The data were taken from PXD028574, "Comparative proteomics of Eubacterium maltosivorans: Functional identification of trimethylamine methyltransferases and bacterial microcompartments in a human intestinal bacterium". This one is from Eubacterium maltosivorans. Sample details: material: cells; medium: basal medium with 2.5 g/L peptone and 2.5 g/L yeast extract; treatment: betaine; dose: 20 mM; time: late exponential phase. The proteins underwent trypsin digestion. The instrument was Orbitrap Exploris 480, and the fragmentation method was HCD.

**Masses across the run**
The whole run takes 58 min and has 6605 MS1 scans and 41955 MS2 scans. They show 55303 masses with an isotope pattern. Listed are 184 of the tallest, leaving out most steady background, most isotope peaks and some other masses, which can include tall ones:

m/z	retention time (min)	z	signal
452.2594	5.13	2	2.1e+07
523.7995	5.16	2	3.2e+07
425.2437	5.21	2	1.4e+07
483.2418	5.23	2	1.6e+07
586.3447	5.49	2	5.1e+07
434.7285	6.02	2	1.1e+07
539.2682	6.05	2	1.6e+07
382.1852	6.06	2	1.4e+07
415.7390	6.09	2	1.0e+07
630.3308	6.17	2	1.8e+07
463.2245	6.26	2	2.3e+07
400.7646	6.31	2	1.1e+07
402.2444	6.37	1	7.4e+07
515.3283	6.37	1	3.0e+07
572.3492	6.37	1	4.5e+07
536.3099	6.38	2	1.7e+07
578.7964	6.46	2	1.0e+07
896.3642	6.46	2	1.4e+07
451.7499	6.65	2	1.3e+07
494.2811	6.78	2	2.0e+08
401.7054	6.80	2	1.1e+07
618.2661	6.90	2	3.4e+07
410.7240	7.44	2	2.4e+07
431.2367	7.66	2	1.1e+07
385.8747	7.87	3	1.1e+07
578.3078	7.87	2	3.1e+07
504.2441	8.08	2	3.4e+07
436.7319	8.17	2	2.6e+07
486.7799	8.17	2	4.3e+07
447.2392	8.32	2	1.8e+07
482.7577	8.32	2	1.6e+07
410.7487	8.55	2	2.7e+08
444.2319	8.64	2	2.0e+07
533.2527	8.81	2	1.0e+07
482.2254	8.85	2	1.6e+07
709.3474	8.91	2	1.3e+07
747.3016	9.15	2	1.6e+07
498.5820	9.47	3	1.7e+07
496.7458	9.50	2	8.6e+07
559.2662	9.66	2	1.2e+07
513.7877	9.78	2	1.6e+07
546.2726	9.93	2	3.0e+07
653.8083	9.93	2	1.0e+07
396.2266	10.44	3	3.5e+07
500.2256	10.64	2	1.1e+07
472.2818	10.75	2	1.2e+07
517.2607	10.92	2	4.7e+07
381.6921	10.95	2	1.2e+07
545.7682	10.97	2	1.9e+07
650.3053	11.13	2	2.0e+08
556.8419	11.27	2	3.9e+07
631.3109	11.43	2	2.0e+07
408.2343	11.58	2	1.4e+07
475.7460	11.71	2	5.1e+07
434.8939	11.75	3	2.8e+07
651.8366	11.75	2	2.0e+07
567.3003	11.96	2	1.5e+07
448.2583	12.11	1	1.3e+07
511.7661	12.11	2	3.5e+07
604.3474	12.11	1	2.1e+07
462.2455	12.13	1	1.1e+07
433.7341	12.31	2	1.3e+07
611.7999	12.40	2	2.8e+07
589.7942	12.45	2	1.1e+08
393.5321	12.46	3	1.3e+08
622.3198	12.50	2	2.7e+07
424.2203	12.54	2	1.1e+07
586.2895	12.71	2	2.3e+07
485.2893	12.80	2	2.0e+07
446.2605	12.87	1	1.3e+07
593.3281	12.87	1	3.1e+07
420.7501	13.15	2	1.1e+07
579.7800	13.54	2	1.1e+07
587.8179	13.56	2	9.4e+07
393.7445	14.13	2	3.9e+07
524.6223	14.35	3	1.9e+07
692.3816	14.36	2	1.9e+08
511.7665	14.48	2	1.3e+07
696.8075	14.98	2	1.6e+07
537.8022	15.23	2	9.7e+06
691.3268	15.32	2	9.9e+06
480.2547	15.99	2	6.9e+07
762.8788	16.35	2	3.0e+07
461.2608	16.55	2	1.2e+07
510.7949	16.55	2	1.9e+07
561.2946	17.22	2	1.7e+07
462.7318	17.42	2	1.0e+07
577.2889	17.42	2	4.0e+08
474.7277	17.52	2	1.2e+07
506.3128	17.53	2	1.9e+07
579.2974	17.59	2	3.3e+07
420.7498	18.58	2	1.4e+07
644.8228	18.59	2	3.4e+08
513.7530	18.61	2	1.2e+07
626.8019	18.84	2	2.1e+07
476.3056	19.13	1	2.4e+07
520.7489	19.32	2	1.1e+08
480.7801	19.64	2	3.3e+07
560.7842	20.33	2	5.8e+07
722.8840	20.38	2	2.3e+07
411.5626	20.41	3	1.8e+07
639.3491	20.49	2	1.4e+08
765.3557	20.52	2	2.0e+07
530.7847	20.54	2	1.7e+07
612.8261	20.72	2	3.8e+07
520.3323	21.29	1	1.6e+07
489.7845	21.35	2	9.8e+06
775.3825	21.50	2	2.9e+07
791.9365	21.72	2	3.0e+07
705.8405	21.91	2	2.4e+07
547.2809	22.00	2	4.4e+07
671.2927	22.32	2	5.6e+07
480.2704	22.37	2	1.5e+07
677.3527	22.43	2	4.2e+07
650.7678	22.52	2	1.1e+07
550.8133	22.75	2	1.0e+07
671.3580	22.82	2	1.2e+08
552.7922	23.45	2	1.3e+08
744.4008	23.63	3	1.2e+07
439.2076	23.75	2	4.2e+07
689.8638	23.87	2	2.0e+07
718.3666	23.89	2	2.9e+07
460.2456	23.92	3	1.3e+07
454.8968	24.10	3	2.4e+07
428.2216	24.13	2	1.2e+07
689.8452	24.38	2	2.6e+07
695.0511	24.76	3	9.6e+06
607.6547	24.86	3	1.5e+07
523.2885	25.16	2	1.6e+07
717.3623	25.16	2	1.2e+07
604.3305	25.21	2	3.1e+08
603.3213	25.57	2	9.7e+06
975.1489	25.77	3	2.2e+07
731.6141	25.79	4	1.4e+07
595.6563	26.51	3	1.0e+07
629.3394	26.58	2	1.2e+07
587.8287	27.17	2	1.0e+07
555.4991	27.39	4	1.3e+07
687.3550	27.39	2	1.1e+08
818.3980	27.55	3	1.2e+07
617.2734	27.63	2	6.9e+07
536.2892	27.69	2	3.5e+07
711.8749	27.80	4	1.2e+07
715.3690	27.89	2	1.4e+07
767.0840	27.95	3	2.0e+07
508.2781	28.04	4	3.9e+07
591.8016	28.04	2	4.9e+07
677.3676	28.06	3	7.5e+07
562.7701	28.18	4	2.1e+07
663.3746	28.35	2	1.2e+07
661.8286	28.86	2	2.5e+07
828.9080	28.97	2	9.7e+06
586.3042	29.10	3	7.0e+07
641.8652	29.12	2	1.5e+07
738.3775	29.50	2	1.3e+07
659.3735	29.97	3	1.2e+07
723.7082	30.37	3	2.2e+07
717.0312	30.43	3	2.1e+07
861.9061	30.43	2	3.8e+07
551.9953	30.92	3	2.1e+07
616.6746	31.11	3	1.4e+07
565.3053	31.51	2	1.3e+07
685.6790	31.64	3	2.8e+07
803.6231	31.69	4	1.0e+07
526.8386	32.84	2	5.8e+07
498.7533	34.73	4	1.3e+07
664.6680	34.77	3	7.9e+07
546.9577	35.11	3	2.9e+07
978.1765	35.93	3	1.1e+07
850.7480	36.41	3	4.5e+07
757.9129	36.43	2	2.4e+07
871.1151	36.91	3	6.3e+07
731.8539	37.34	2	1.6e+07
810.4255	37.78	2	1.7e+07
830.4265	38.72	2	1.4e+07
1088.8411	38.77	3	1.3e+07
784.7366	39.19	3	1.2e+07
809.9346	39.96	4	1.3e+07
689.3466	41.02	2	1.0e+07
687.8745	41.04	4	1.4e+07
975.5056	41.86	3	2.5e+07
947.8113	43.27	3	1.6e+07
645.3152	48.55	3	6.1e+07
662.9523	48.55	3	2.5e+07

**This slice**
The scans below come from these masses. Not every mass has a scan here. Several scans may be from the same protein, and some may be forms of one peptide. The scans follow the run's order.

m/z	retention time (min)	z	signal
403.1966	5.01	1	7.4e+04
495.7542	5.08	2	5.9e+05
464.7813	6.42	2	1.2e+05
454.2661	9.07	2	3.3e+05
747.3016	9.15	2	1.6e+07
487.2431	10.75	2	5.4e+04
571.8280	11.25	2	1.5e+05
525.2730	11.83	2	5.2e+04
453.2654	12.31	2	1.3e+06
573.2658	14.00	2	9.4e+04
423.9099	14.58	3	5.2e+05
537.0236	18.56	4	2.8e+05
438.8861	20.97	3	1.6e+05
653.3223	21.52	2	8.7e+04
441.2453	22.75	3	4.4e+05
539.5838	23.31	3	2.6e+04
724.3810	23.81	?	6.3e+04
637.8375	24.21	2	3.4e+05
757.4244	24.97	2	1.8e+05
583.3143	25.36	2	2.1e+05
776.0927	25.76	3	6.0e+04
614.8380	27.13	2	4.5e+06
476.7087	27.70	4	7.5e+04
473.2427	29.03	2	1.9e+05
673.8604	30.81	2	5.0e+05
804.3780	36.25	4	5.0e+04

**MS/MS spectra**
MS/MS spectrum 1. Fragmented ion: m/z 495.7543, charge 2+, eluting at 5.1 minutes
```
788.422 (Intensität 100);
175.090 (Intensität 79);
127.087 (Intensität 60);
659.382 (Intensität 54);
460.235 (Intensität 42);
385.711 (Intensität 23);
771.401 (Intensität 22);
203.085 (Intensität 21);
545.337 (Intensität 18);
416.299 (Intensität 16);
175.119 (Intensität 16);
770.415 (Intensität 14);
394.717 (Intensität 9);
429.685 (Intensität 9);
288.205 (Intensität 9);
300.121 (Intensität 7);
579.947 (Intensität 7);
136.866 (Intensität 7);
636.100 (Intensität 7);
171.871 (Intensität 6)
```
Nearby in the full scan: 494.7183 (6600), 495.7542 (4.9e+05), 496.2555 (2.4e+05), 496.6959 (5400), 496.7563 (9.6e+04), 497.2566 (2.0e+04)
ID: AMENEKIR (high)
Source protein: Thioredoxin reductase (trxB, A0A4P9CCD3)
Interpreted peaks:
ion	m/z
a2	175.090
y1	175.119
b2	203.085
y2	288.205
y6-H2O(2+)	385.711
y6(2+)	394.717
y3	416.299
y7(2+)	460.235
y4	545.337
y5	659.382
y6-H2O	770.415
y6-NH3	771.401
y6	788.422

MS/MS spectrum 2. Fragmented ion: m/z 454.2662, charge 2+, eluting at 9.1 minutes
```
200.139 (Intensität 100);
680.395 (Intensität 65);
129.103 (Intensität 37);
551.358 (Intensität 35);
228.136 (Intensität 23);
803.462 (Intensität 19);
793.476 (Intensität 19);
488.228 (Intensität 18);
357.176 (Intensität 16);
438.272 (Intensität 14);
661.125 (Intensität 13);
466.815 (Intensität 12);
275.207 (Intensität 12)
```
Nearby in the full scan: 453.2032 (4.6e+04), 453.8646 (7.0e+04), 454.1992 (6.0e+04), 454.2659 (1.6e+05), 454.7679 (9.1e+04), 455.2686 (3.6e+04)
ID: NLEIYKK (high)
Source protein: DAK2 domain-containing protein (CPZ25_006650, A0A4P9C6I4)
Interpreted peaks:
ion	m/z
y1-H2O	129.103
a2	200.139
b2	228.136
y2	275.207
b3	357.176
y3	438.272
y4	551.358
y5	680.395
y6	793.476

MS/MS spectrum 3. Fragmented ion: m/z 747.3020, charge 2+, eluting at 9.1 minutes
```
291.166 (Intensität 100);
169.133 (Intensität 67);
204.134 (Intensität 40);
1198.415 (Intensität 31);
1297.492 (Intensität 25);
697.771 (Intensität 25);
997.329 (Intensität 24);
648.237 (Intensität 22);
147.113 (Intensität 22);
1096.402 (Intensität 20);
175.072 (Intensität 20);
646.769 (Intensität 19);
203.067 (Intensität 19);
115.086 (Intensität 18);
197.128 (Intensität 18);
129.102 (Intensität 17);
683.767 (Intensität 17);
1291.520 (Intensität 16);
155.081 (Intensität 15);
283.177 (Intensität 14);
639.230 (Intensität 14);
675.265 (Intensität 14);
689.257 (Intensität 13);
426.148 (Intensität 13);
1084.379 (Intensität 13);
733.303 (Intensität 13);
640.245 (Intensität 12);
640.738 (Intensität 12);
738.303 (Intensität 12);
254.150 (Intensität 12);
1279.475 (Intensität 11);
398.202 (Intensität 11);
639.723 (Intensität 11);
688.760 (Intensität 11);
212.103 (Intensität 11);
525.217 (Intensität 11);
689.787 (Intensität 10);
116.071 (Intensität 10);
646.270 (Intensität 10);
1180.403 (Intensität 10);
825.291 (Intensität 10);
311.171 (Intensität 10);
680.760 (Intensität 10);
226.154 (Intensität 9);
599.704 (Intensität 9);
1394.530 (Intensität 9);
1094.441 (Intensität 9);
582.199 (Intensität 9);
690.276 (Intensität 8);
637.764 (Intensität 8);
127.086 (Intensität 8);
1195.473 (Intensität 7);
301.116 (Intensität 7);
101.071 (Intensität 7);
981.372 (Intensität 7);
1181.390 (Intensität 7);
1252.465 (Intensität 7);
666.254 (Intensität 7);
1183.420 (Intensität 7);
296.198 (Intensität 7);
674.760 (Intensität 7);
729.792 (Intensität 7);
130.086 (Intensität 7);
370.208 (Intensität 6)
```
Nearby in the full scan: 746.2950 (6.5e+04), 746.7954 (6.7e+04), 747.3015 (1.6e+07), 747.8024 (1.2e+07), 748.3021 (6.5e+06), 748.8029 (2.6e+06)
ID: no confident match

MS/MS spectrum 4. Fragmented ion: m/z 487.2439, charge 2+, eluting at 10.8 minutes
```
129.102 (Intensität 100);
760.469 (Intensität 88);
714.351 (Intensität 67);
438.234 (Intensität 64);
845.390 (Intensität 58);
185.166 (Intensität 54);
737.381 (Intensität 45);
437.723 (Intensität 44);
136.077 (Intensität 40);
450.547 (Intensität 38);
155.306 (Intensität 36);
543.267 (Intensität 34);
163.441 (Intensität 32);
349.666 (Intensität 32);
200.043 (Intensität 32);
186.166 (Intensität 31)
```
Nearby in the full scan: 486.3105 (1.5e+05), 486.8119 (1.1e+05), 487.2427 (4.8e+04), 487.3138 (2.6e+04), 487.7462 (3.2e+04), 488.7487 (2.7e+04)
ID: KMFEYGAK (fairly high)
Source protein: DAK2 domain-containing protein (CPZ25_006650, A0A4P9C6I4)
Interpreted peaks:
ion	m/z
y1-H2O	129.102
imm(Y)	136.077
y4	438.234
y6	714.351
y7	845.390

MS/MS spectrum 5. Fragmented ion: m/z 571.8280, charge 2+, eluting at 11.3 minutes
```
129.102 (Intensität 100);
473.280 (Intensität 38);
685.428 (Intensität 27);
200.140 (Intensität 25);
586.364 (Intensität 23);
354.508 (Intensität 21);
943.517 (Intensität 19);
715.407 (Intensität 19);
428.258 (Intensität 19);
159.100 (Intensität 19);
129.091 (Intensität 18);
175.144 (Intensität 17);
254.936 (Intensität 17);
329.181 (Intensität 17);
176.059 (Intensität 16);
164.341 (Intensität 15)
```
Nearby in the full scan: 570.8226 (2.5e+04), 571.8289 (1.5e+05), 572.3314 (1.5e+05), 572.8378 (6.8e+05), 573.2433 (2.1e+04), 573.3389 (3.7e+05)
ID: KATATIVIDPN (low)
Source protein: Cytosol non-specific dipeptidase (CPZ25_007975, A0A4P9C6Y0), if the peptide is right
Interpreted peaks:
ion	m/z
b2	200.140
b5	473.280
b6	586.364
b7	685.428
y9	943.517

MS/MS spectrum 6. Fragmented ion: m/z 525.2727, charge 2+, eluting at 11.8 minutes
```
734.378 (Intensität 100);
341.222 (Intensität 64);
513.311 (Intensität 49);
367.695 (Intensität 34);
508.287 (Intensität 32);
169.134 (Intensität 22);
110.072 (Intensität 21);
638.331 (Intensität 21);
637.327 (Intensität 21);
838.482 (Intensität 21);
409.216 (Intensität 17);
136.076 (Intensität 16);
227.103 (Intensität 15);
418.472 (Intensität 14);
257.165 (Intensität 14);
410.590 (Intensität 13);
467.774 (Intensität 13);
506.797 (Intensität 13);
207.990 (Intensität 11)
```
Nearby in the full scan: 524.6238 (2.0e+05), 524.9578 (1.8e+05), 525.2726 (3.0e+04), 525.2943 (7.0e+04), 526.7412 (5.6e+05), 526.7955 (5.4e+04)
ID: no confident match
A peptide near this m/z would explain some peaks: LRKDPVEPEVAYR, 3+, precursor 524.62. Ions: y3 409.216, y4 508.287, b4 513.311, y5 637.327, y6 734.378, b7 838.482

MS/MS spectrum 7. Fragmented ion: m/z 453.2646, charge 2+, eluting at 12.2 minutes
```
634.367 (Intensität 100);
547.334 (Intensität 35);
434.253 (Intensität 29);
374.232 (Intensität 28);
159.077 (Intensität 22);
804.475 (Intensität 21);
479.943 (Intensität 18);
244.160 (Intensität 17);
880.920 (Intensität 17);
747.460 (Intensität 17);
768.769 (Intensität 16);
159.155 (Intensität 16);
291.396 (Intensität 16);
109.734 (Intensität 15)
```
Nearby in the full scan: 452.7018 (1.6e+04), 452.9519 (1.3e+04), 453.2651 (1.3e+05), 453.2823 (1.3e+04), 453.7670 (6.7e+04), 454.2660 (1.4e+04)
ID: TGLSLMKR (high)
Source protein: V-type ATP synthase alpha chain (atpA, A0A4P9CF48)
Interpreted peaks:
ion	m/z
b2	159.077
y6(2+)	374.232
y3	434.253
y4	547.334
y5	634.367
y6	747.460
y7	804.475

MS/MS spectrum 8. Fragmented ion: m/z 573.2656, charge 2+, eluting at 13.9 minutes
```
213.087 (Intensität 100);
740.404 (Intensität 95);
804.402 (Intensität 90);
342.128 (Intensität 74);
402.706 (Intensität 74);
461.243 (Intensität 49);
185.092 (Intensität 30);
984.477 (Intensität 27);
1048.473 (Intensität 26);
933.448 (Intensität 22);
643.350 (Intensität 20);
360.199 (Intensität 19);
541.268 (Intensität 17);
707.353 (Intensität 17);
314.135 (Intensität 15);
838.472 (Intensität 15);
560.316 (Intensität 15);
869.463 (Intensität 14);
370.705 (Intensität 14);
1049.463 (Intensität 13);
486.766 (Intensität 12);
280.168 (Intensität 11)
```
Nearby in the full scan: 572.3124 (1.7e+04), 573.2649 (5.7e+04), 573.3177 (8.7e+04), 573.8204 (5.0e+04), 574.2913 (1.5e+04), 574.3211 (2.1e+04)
ID: PDEPM[Oxidation]VTGQR (high)
Source protein: V-type ATP synthase alpha chain (atpA, A0A4P9CF48)
Interpreted peaks:
ion	m/z
a2	185.092
b2	213.087
a3	314.135
b3	342.128
y3	360.199
y7-CH4SO(2+)	370.705
y7(2+)	402.706
y4	461.243
precursor-CH4SO(2+)	541.268
y5	560.316
y6-CH4SO	643.350
y6	707.353
y7-CH4SO	740.404
y7	804.402
y8	933.448
y9-CH4SO	984.477
y9	1048.473

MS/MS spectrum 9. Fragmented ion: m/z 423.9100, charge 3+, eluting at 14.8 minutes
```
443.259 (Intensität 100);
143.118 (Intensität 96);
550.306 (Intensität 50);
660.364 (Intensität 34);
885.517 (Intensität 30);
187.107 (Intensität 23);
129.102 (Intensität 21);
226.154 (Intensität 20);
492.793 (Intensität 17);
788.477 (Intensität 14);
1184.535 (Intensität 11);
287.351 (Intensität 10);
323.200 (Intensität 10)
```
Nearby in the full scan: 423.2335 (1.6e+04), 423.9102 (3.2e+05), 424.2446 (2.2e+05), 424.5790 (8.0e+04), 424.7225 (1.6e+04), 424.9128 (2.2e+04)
ID: GIDVPKLDREK (high)
Source protein: V-type ATP synthase alpha chain (atpA, A0A4P9CF48)
Interpreted peaks:
ion	m/z
y1-H2O	129.102
a2	143.118
internal-PK	226.154
y7(2+)	443.259
y8(2+)	492.793
y9(2+)	550.306
y5	660.364
y7	885.517

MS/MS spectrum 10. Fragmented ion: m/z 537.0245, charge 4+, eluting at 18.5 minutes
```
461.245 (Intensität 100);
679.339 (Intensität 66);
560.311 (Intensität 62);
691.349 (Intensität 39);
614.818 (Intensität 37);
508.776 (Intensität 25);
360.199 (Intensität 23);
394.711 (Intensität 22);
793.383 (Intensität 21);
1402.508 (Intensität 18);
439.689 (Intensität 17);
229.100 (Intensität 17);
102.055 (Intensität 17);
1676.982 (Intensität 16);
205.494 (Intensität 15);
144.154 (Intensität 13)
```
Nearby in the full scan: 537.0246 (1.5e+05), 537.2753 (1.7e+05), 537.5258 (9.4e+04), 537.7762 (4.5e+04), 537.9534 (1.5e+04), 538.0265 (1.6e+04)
Compared with scan 8, this peptide measures about 999.55 Da heavier. Recurring here: scan 8's y3, y4 and y5.
ID: GRPYTEKIAPDEPMVTGQR (fairly high)
Source protein: V-type ATP synthase alpha chain (atpA, A0A4P9CF48)
Interpreted peaks:
ion	m/z
imm(E)	102.055
internal-PM	229.100
y3	360.199
y7(2+)	394.711
y4	461.245
b9(2+)	508.776
y5	560.311
b11(2+)	614.818
b12(2+)	679.339
y6	691.349
b14(2+)	793.383

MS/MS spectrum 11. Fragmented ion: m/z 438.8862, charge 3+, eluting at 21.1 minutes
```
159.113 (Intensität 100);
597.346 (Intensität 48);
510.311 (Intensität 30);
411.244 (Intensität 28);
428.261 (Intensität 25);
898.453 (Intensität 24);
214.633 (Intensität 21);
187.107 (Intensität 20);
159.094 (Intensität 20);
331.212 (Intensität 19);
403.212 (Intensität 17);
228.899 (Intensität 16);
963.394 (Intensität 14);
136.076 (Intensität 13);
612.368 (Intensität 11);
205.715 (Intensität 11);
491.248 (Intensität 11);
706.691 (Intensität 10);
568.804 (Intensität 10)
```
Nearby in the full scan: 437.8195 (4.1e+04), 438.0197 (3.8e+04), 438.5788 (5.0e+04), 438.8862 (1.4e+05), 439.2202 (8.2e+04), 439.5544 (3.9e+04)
ID: SVETDWSVHVR (high)
Source protein: V-type ATP synthase alpha chain (atpA, A0A4P9CF48)
Interpreted peaks:
ion	m/z
imm(W)	159.094
a2	159.113
b2	187.107
y3	411.244
y8-H2O(2+)	491.248
y4	510.311
y5	597.346
y7	898.453

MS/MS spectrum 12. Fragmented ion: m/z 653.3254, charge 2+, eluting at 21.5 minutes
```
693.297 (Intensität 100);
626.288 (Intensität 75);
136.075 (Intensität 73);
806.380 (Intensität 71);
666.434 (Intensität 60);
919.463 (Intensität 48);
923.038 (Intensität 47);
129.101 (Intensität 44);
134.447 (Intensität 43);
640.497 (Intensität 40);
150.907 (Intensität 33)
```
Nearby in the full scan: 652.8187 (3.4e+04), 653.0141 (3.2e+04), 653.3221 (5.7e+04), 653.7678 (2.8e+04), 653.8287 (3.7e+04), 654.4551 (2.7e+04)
ID: GTDILLC[Propionamide]DTAGR (very low)
Source protein: Signal recognition particle receptor FtsY (ftsY, A0A4P9CFI1), if the peptide is right
Interpreted peaks:
ion	m/z
y6	693.297
y7	806.380
y8	919.463

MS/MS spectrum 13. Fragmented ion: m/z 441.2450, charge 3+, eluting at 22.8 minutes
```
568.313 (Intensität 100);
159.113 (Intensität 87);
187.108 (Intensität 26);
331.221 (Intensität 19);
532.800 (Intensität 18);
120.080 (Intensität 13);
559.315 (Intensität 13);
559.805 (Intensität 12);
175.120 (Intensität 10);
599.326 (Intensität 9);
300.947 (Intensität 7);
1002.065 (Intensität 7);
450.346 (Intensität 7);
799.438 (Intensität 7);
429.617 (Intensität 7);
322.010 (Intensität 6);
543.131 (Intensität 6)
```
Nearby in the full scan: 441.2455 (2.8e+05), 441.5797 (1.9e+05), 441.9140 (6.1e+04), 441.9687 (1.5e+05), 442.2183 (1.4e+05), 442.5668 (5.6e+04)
ID: SVATFSLAVDRR (fairly high)
Source protein: Single-stranded DNA-binding protein (CPZ25_013170, A0A4P9CBM4)
Interpreted peaks:
ion	m/z
imm(F)	120.080
a2	159.113
y1	175.120
b2	187.108
y2	331.221
y9(2+)	532.800
y10-H2O(2+)	559.315
y10-NH3(2+)	559.805
y10(2+)	568.313
y5-NH3	599.326
y7-NH3	799.438

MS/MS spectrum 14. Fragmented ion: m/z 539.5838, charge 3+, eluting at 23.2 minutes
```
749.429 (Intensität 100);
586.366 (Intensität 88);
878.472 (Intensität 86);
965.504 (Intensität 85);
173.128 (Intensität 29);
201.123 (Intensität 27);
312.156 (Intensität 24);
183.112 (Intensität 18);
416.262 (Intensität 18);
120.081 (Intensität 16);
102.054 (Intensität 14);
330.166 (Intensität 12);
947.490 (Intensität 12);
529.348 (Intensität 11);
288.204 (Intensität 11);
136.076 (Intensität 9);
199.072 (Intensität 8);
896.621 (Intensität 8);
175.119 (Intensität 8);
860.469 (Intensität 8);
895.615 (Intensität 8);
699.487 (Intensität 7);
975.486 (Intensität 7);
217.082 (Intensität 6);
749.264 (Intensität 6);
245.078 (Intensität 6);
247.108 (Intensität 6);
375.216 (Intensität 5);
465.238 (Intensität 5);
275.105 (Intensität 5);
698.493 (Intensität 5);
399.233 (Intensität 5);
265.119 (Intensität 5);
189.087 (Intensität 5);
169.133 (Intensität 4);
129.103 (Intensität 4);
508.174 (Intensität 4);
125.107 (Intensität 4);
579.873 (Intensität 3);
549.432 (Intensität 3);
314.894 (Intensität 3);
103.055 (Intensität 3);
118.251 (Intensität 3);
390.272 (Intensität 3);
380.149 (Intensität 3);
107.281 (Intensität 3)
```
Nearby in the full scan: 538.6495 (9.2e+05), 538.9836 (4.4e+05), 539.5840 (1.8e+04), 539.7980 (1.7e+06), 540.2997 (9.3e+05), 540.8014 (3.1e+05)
ID: unidentified
A peptide near this m/z would explain some peaks: LSEYGLQLR, 2+, precursor 539.80. Ions: y1 175.119, b2 201.123, y2 288.204, b3 330.166, y3 416.262, y4 529.348, y5 586.366, y6 749.429, y7 878.472, y8 965.504

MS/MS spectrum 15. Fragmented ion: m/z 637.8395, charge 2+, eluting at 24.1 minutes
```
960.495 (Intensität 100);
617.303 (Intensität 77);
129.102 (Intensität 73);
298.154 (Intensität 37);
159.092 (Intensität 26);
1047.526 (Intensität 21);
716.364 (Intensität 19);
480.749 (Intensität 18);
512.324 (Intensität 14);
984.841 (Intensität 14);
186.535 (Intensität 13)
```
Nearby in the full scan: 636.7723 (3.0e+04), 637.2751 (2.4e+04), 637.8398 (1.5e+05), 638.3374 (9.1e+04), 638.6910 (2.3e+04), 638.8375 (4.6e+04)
ID: KWPFVPAC[Propionamide]QK (very low)
Source protein: V-type ATP synthase alpha chain (atpA, A0A4P9CF48), if the peptide is right
Interpreted peaks:
ion	m/z
y1-H2O	129.102
imm(W)	159.092
b2-NH3	298.154
y8(2+)	480.749
y5	617.303
y6	716.364
y8	960.495

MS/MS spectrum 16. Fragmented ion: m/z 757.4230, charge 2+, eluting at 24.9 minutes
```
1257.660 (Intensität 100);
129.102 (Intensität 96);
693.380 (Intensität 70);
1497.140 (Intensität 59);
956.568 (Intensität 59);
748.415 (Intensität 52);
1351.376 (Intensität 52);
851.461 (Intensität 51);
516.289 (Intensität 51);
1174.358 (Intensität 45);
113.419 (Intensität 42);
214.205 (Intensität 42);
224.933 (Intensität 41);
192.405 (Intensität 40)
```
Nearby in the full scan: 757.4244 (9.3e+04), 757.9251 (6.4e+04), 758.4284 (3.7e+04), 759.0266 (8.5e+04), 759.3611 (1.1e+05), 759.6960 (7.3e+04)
ID: KKDGEIVEVPMLR (fairly high)
Source protein: V-type ATP synthase alpha chain (atpA, A0A4P9CF48)
Interpreted peaks:
ion	m/z
y4	516.289
y12(2+)	693.380
precursor-H2O(2+)	748.415
y8	956.568
y11	1257.660

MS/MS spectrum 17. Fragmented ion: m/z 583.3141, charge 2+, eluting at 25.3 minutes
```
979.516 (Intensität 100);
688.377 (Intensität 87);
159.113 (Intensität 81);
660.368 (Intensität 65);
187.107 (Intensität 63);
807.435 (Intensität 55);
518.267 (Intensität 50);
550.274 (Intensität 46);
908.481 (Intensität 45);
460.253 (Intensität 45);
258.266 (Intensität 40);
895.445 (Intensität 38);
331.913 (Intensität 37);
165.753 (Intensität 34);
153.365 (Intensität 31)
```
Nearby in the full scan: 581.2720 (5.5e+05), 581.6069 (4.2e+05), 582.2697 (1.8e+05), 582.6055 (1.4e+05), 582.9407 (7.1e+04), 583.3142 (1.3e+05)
ID: SVATFSLAVDR (high)
Source protein: Single-stranded DNA-binding protein (CPZ25_013170, A0A4P9CBM4)
Interpreted peaks:
ion	m/z
a2	159.113
b2	187.107
y4	460.253
y6	660.368
b7-H2O	688.377
y7	807.435
y8	908.481
y9	979.516

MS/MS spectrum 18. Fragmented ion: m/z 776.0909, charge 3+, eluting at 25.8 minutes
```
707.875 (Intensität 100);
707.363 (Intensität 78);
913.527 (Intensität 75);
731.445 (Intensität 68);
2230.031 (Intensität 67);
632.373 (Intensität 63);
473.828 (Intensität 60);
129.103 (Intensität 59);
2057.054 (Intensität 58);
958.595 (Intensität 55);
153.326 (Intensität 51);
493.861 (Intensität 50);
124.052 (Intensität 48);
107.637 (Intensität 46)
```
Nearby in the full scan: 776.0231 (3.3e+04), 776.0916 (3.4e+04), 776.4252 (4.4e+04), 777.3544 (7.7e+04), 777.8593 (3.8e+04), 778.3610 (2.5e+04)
ID: KATATIVIDPNDEQVVTDRLK (low)
Source protein: Cytosol non-specific dipeptidase (CPZ25_007975, A0A4P9C6Y0), if the peptide is right
Interpreted peaks:
ion	m/z
y1-H2O	129.103
y5	632.373
y12(2+)	707.363
y6	731.445
b9	913.527

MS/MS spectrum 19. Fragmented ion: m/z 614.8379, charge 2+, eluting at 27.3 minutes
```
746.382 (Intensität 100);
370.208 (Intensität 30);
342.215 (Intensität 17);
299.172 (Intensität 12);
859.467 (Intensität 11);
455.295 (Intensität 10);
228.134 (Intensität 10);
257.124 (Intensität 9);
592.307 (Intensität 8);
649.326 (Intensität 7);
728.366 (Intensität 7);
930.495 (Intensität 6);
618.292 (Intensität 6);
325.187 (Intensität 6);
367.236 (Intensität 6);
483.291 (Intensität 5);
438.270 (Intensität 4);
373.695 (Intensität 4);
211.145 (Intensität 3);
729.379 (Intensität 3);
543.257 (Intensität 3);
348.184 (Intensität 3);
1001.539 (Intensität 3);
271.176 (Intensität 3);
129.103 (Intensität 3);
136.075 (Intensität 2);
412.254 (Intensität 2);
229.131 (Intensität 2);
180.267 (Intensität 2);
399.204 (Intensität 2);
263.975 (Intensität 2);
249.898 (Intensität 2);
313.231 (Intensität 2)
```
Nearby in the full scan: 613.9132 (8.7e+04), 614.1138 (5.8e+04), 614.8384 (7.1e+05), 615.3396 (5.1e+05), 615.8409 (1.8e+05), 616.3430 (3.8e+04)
ID: GGIAAIPGPFGSGK (high)
Source protein: V-type ATP synthase alpha chain (atpA, A0A4P9CF48)
Interpreted peaks:
ion	m/z
y1-H2O	129.103
internal-IP	211.145
b3	228.134
a4	271.176
b4	299.172
a5	342.215
y4	348.184
b5	370.208
y8(2+)	373.695
internal-PGPF	399.204
a6	455.295
b6	483.291
internal-PGPFGS	543.257
y6	592.307
y7	649.326
y8-H2O	728.366
y8	746.382
y9	859.467
y10	930.495
y11	1001.539

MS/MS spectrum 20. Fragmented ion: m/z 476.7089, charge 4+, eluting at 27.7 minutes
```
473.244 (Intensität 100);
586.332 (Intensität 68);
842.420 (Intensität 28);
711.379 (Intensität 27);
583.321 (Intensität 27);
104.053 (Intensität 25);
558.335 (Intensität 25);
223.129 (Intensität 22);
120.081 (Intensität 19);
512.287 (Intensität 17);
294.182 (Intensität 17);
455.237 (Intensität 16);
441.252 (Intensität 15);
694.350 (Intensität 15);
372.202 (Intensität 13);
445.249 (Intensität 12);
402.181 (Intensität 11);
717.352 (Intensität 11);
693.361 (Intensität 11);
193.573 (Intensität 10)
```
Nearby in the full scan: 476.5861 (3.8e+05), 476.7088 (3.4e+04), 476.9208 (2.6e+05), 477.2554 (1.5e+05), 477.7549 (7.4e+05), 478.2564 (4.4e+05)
ID: unassigned
A peptide near this m/z would explain some peaks: RTNTIMQAAFFK, 3+, precursor 476.59. Ions: y2 294.182, b3 372.202, y3 441.252, b4 473.244, y4 512.287, y5 583.321, b5 586.332, y6 711.379, y7 842.420

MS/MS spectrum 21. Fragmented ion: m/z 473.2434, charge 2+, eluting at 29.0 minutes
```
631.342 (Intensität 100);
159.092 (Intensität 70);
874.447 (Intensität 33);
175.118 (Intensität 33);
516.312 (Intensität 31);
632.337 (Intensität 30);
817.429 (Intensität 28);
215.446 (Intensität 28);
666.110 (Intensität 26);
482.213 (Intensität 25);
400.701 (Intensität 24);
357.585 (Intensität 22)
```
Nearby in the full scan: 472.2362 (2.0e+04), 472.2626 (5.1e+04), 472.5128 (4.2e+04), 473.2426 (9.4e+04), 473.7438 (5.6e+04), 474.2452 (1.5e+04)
ID: AGWDDILR (high)
Source protein: Serine protease (CPZ25_006920, A0A4P9CAU1)
Interpreted peaks:
ion	m/z
imm(W)	159.092
y1	175.118
y6-NH3(2+)	400.701
y4	516.312
y5	631.342
y6	817.429
y7	874.447

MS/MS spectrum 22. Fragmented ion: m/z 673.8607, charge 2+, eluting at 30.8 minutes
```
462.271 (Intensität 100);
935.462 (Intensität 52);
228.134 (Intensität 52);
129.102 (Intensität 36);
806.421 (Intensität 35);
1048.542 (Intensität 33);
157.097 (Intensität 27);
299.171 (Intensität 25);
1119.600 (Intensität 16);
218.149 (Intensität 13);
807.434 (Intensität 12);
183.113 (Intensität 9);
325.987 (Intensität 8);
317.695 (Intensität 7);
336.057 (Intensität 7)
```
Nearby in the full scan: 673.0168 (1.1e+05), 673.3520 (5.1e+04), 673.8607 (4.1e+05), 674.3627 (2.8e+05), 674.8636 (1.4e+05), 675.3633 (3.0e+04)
ID: GVAALEMNVPFAK (high)
Source protein: V-type ATP synthase alpha chain (atpA, A0A4P9CF48)
Interpreted peaks:
ion	m/z
a2	129.102
b2	157.097
y2	218.149
b3	228.134
b4	299.171
y4	462.271
y7	806.421
y8	935.462
y9	1048.542
y10	1119.600

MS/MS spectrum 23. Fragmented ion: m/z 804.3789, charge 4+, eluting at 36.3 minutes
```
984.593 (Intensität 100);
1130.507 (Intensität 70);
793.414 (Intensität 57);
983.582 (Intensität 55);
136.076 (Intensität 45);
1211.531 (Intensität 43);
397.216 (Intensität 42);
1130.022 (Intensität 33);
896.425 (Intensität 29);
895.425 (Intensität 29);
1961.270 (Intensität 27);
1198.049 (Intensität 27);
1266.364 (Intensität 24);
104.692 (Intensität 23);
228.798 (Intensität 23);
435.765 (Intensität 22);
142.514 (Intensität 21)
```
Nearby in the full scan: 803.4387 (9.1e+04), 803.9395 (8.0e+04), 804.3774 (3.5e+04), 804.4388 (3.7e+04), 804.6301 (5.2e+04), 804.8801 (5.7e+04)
ID: WAEALREMSGRLEEMPGEEGYPAYLSSR (low)
Source protein: V-type ATP synthase alpha chain (atpA, A0A4P9CF48), if the peptide is right
Interpreted peaks:
ion	m/z
imm(Y)	136.076
y7(2+)	397.216
y7	793.414
b15(2+)	895.425
b20(2+)	1130.022
b21(2+)	1211.531

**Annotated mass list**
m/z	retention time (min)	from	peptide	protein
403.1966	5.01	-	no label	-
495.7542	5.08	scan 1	AMENEKIR	trxB
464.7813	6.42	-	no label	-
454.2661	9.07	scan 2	NLEIYKK	DAK2 domain-containing protein (A0A4P9C6I4)
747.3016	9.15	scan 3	no label	-
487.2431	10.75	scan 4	KMFEYGAK	DAK2 domain-containing protein (A0A4P9C6I4)
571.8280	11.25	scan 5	KATATIVIDPN (only a guess)	Cytosol non-specific dipeptidase (A0A4P9C6Y0), if the peptide is right
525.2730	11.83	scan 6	no label	-
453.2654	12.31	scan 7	TGLSLMKR	atpA
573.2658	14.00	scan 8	PDEPM[Oxidation]VTGQR	atpA
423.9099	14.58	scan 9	GIDVPKLDREK	atpA
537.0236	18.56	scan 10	GRPYTEKIAPDEPMVTGQR	atpA
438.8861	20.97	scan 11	SVETDWSVHVR	atpA
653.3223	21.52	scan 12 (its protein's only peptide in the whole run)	GTDILLC[Propionamide]DTAGR (only a guess)	ftsY, if the peptide is right (rests on one peptide)
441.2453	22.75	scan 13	SVATFSLAVDRR	Single-stranded DNA-binding protein (A0A4P9CBM4)
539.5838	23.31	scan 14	no label	-
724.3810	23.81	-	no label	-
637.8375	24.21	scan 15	KWPFVPAC[Propionamide]QK (only a guess)	atpA, if the peptide is right
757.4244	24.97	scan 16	KKDGEIVEVPMLR	atpA
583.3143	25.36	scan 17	SVATFSLAVDR	Single-stranded DNA-binding protein (A0A4P9CBM4)
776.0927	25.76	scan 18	KATATIVIDPNDEQVVTDRLK (uncertain)	Cytosol non-specific dipeptidase (A0A4P9C6Y0), if the peptide is right
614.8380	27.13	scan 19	GGIAAIPGPFGSGK	atpA
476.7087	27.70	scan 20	no label	-
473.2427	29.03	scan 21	AGWDDILR	Serine protease (A0A4P9CAU1)
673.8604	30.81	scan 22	GVAALEMNVPFAK	atpA
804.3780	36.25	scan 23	WAEALREMSGRLEEMPGEEGYPAYLSSR (uncertain)	atpA, if the peptide is right

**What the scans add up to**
- Scans 2 and 4: 2 peptides of DAK2 domain-containing protein (CPZ25_006650, A0A4P9C6I4). These scans cover residues 13-27 of its 539 residues.
- Scans 7, 8, 9, 10, 11, 16, 19 and 22: 8 peptides of V-type ATP synthase alpha chain (atpA, A0A4P9CF48). These scans cover residues 106-116, 178-190, 197-215, 226-239, 282-289, 449-459 and 533-545 of its 592 residues. Scans 15 and 23 may belong here too.
- Scans 13 and 17: 2 peptides of Single-stranded DNA-binding protein (CPZ25_013170, A0A4P9CBM4). These scans cover residues 24-35 of its 154 residues.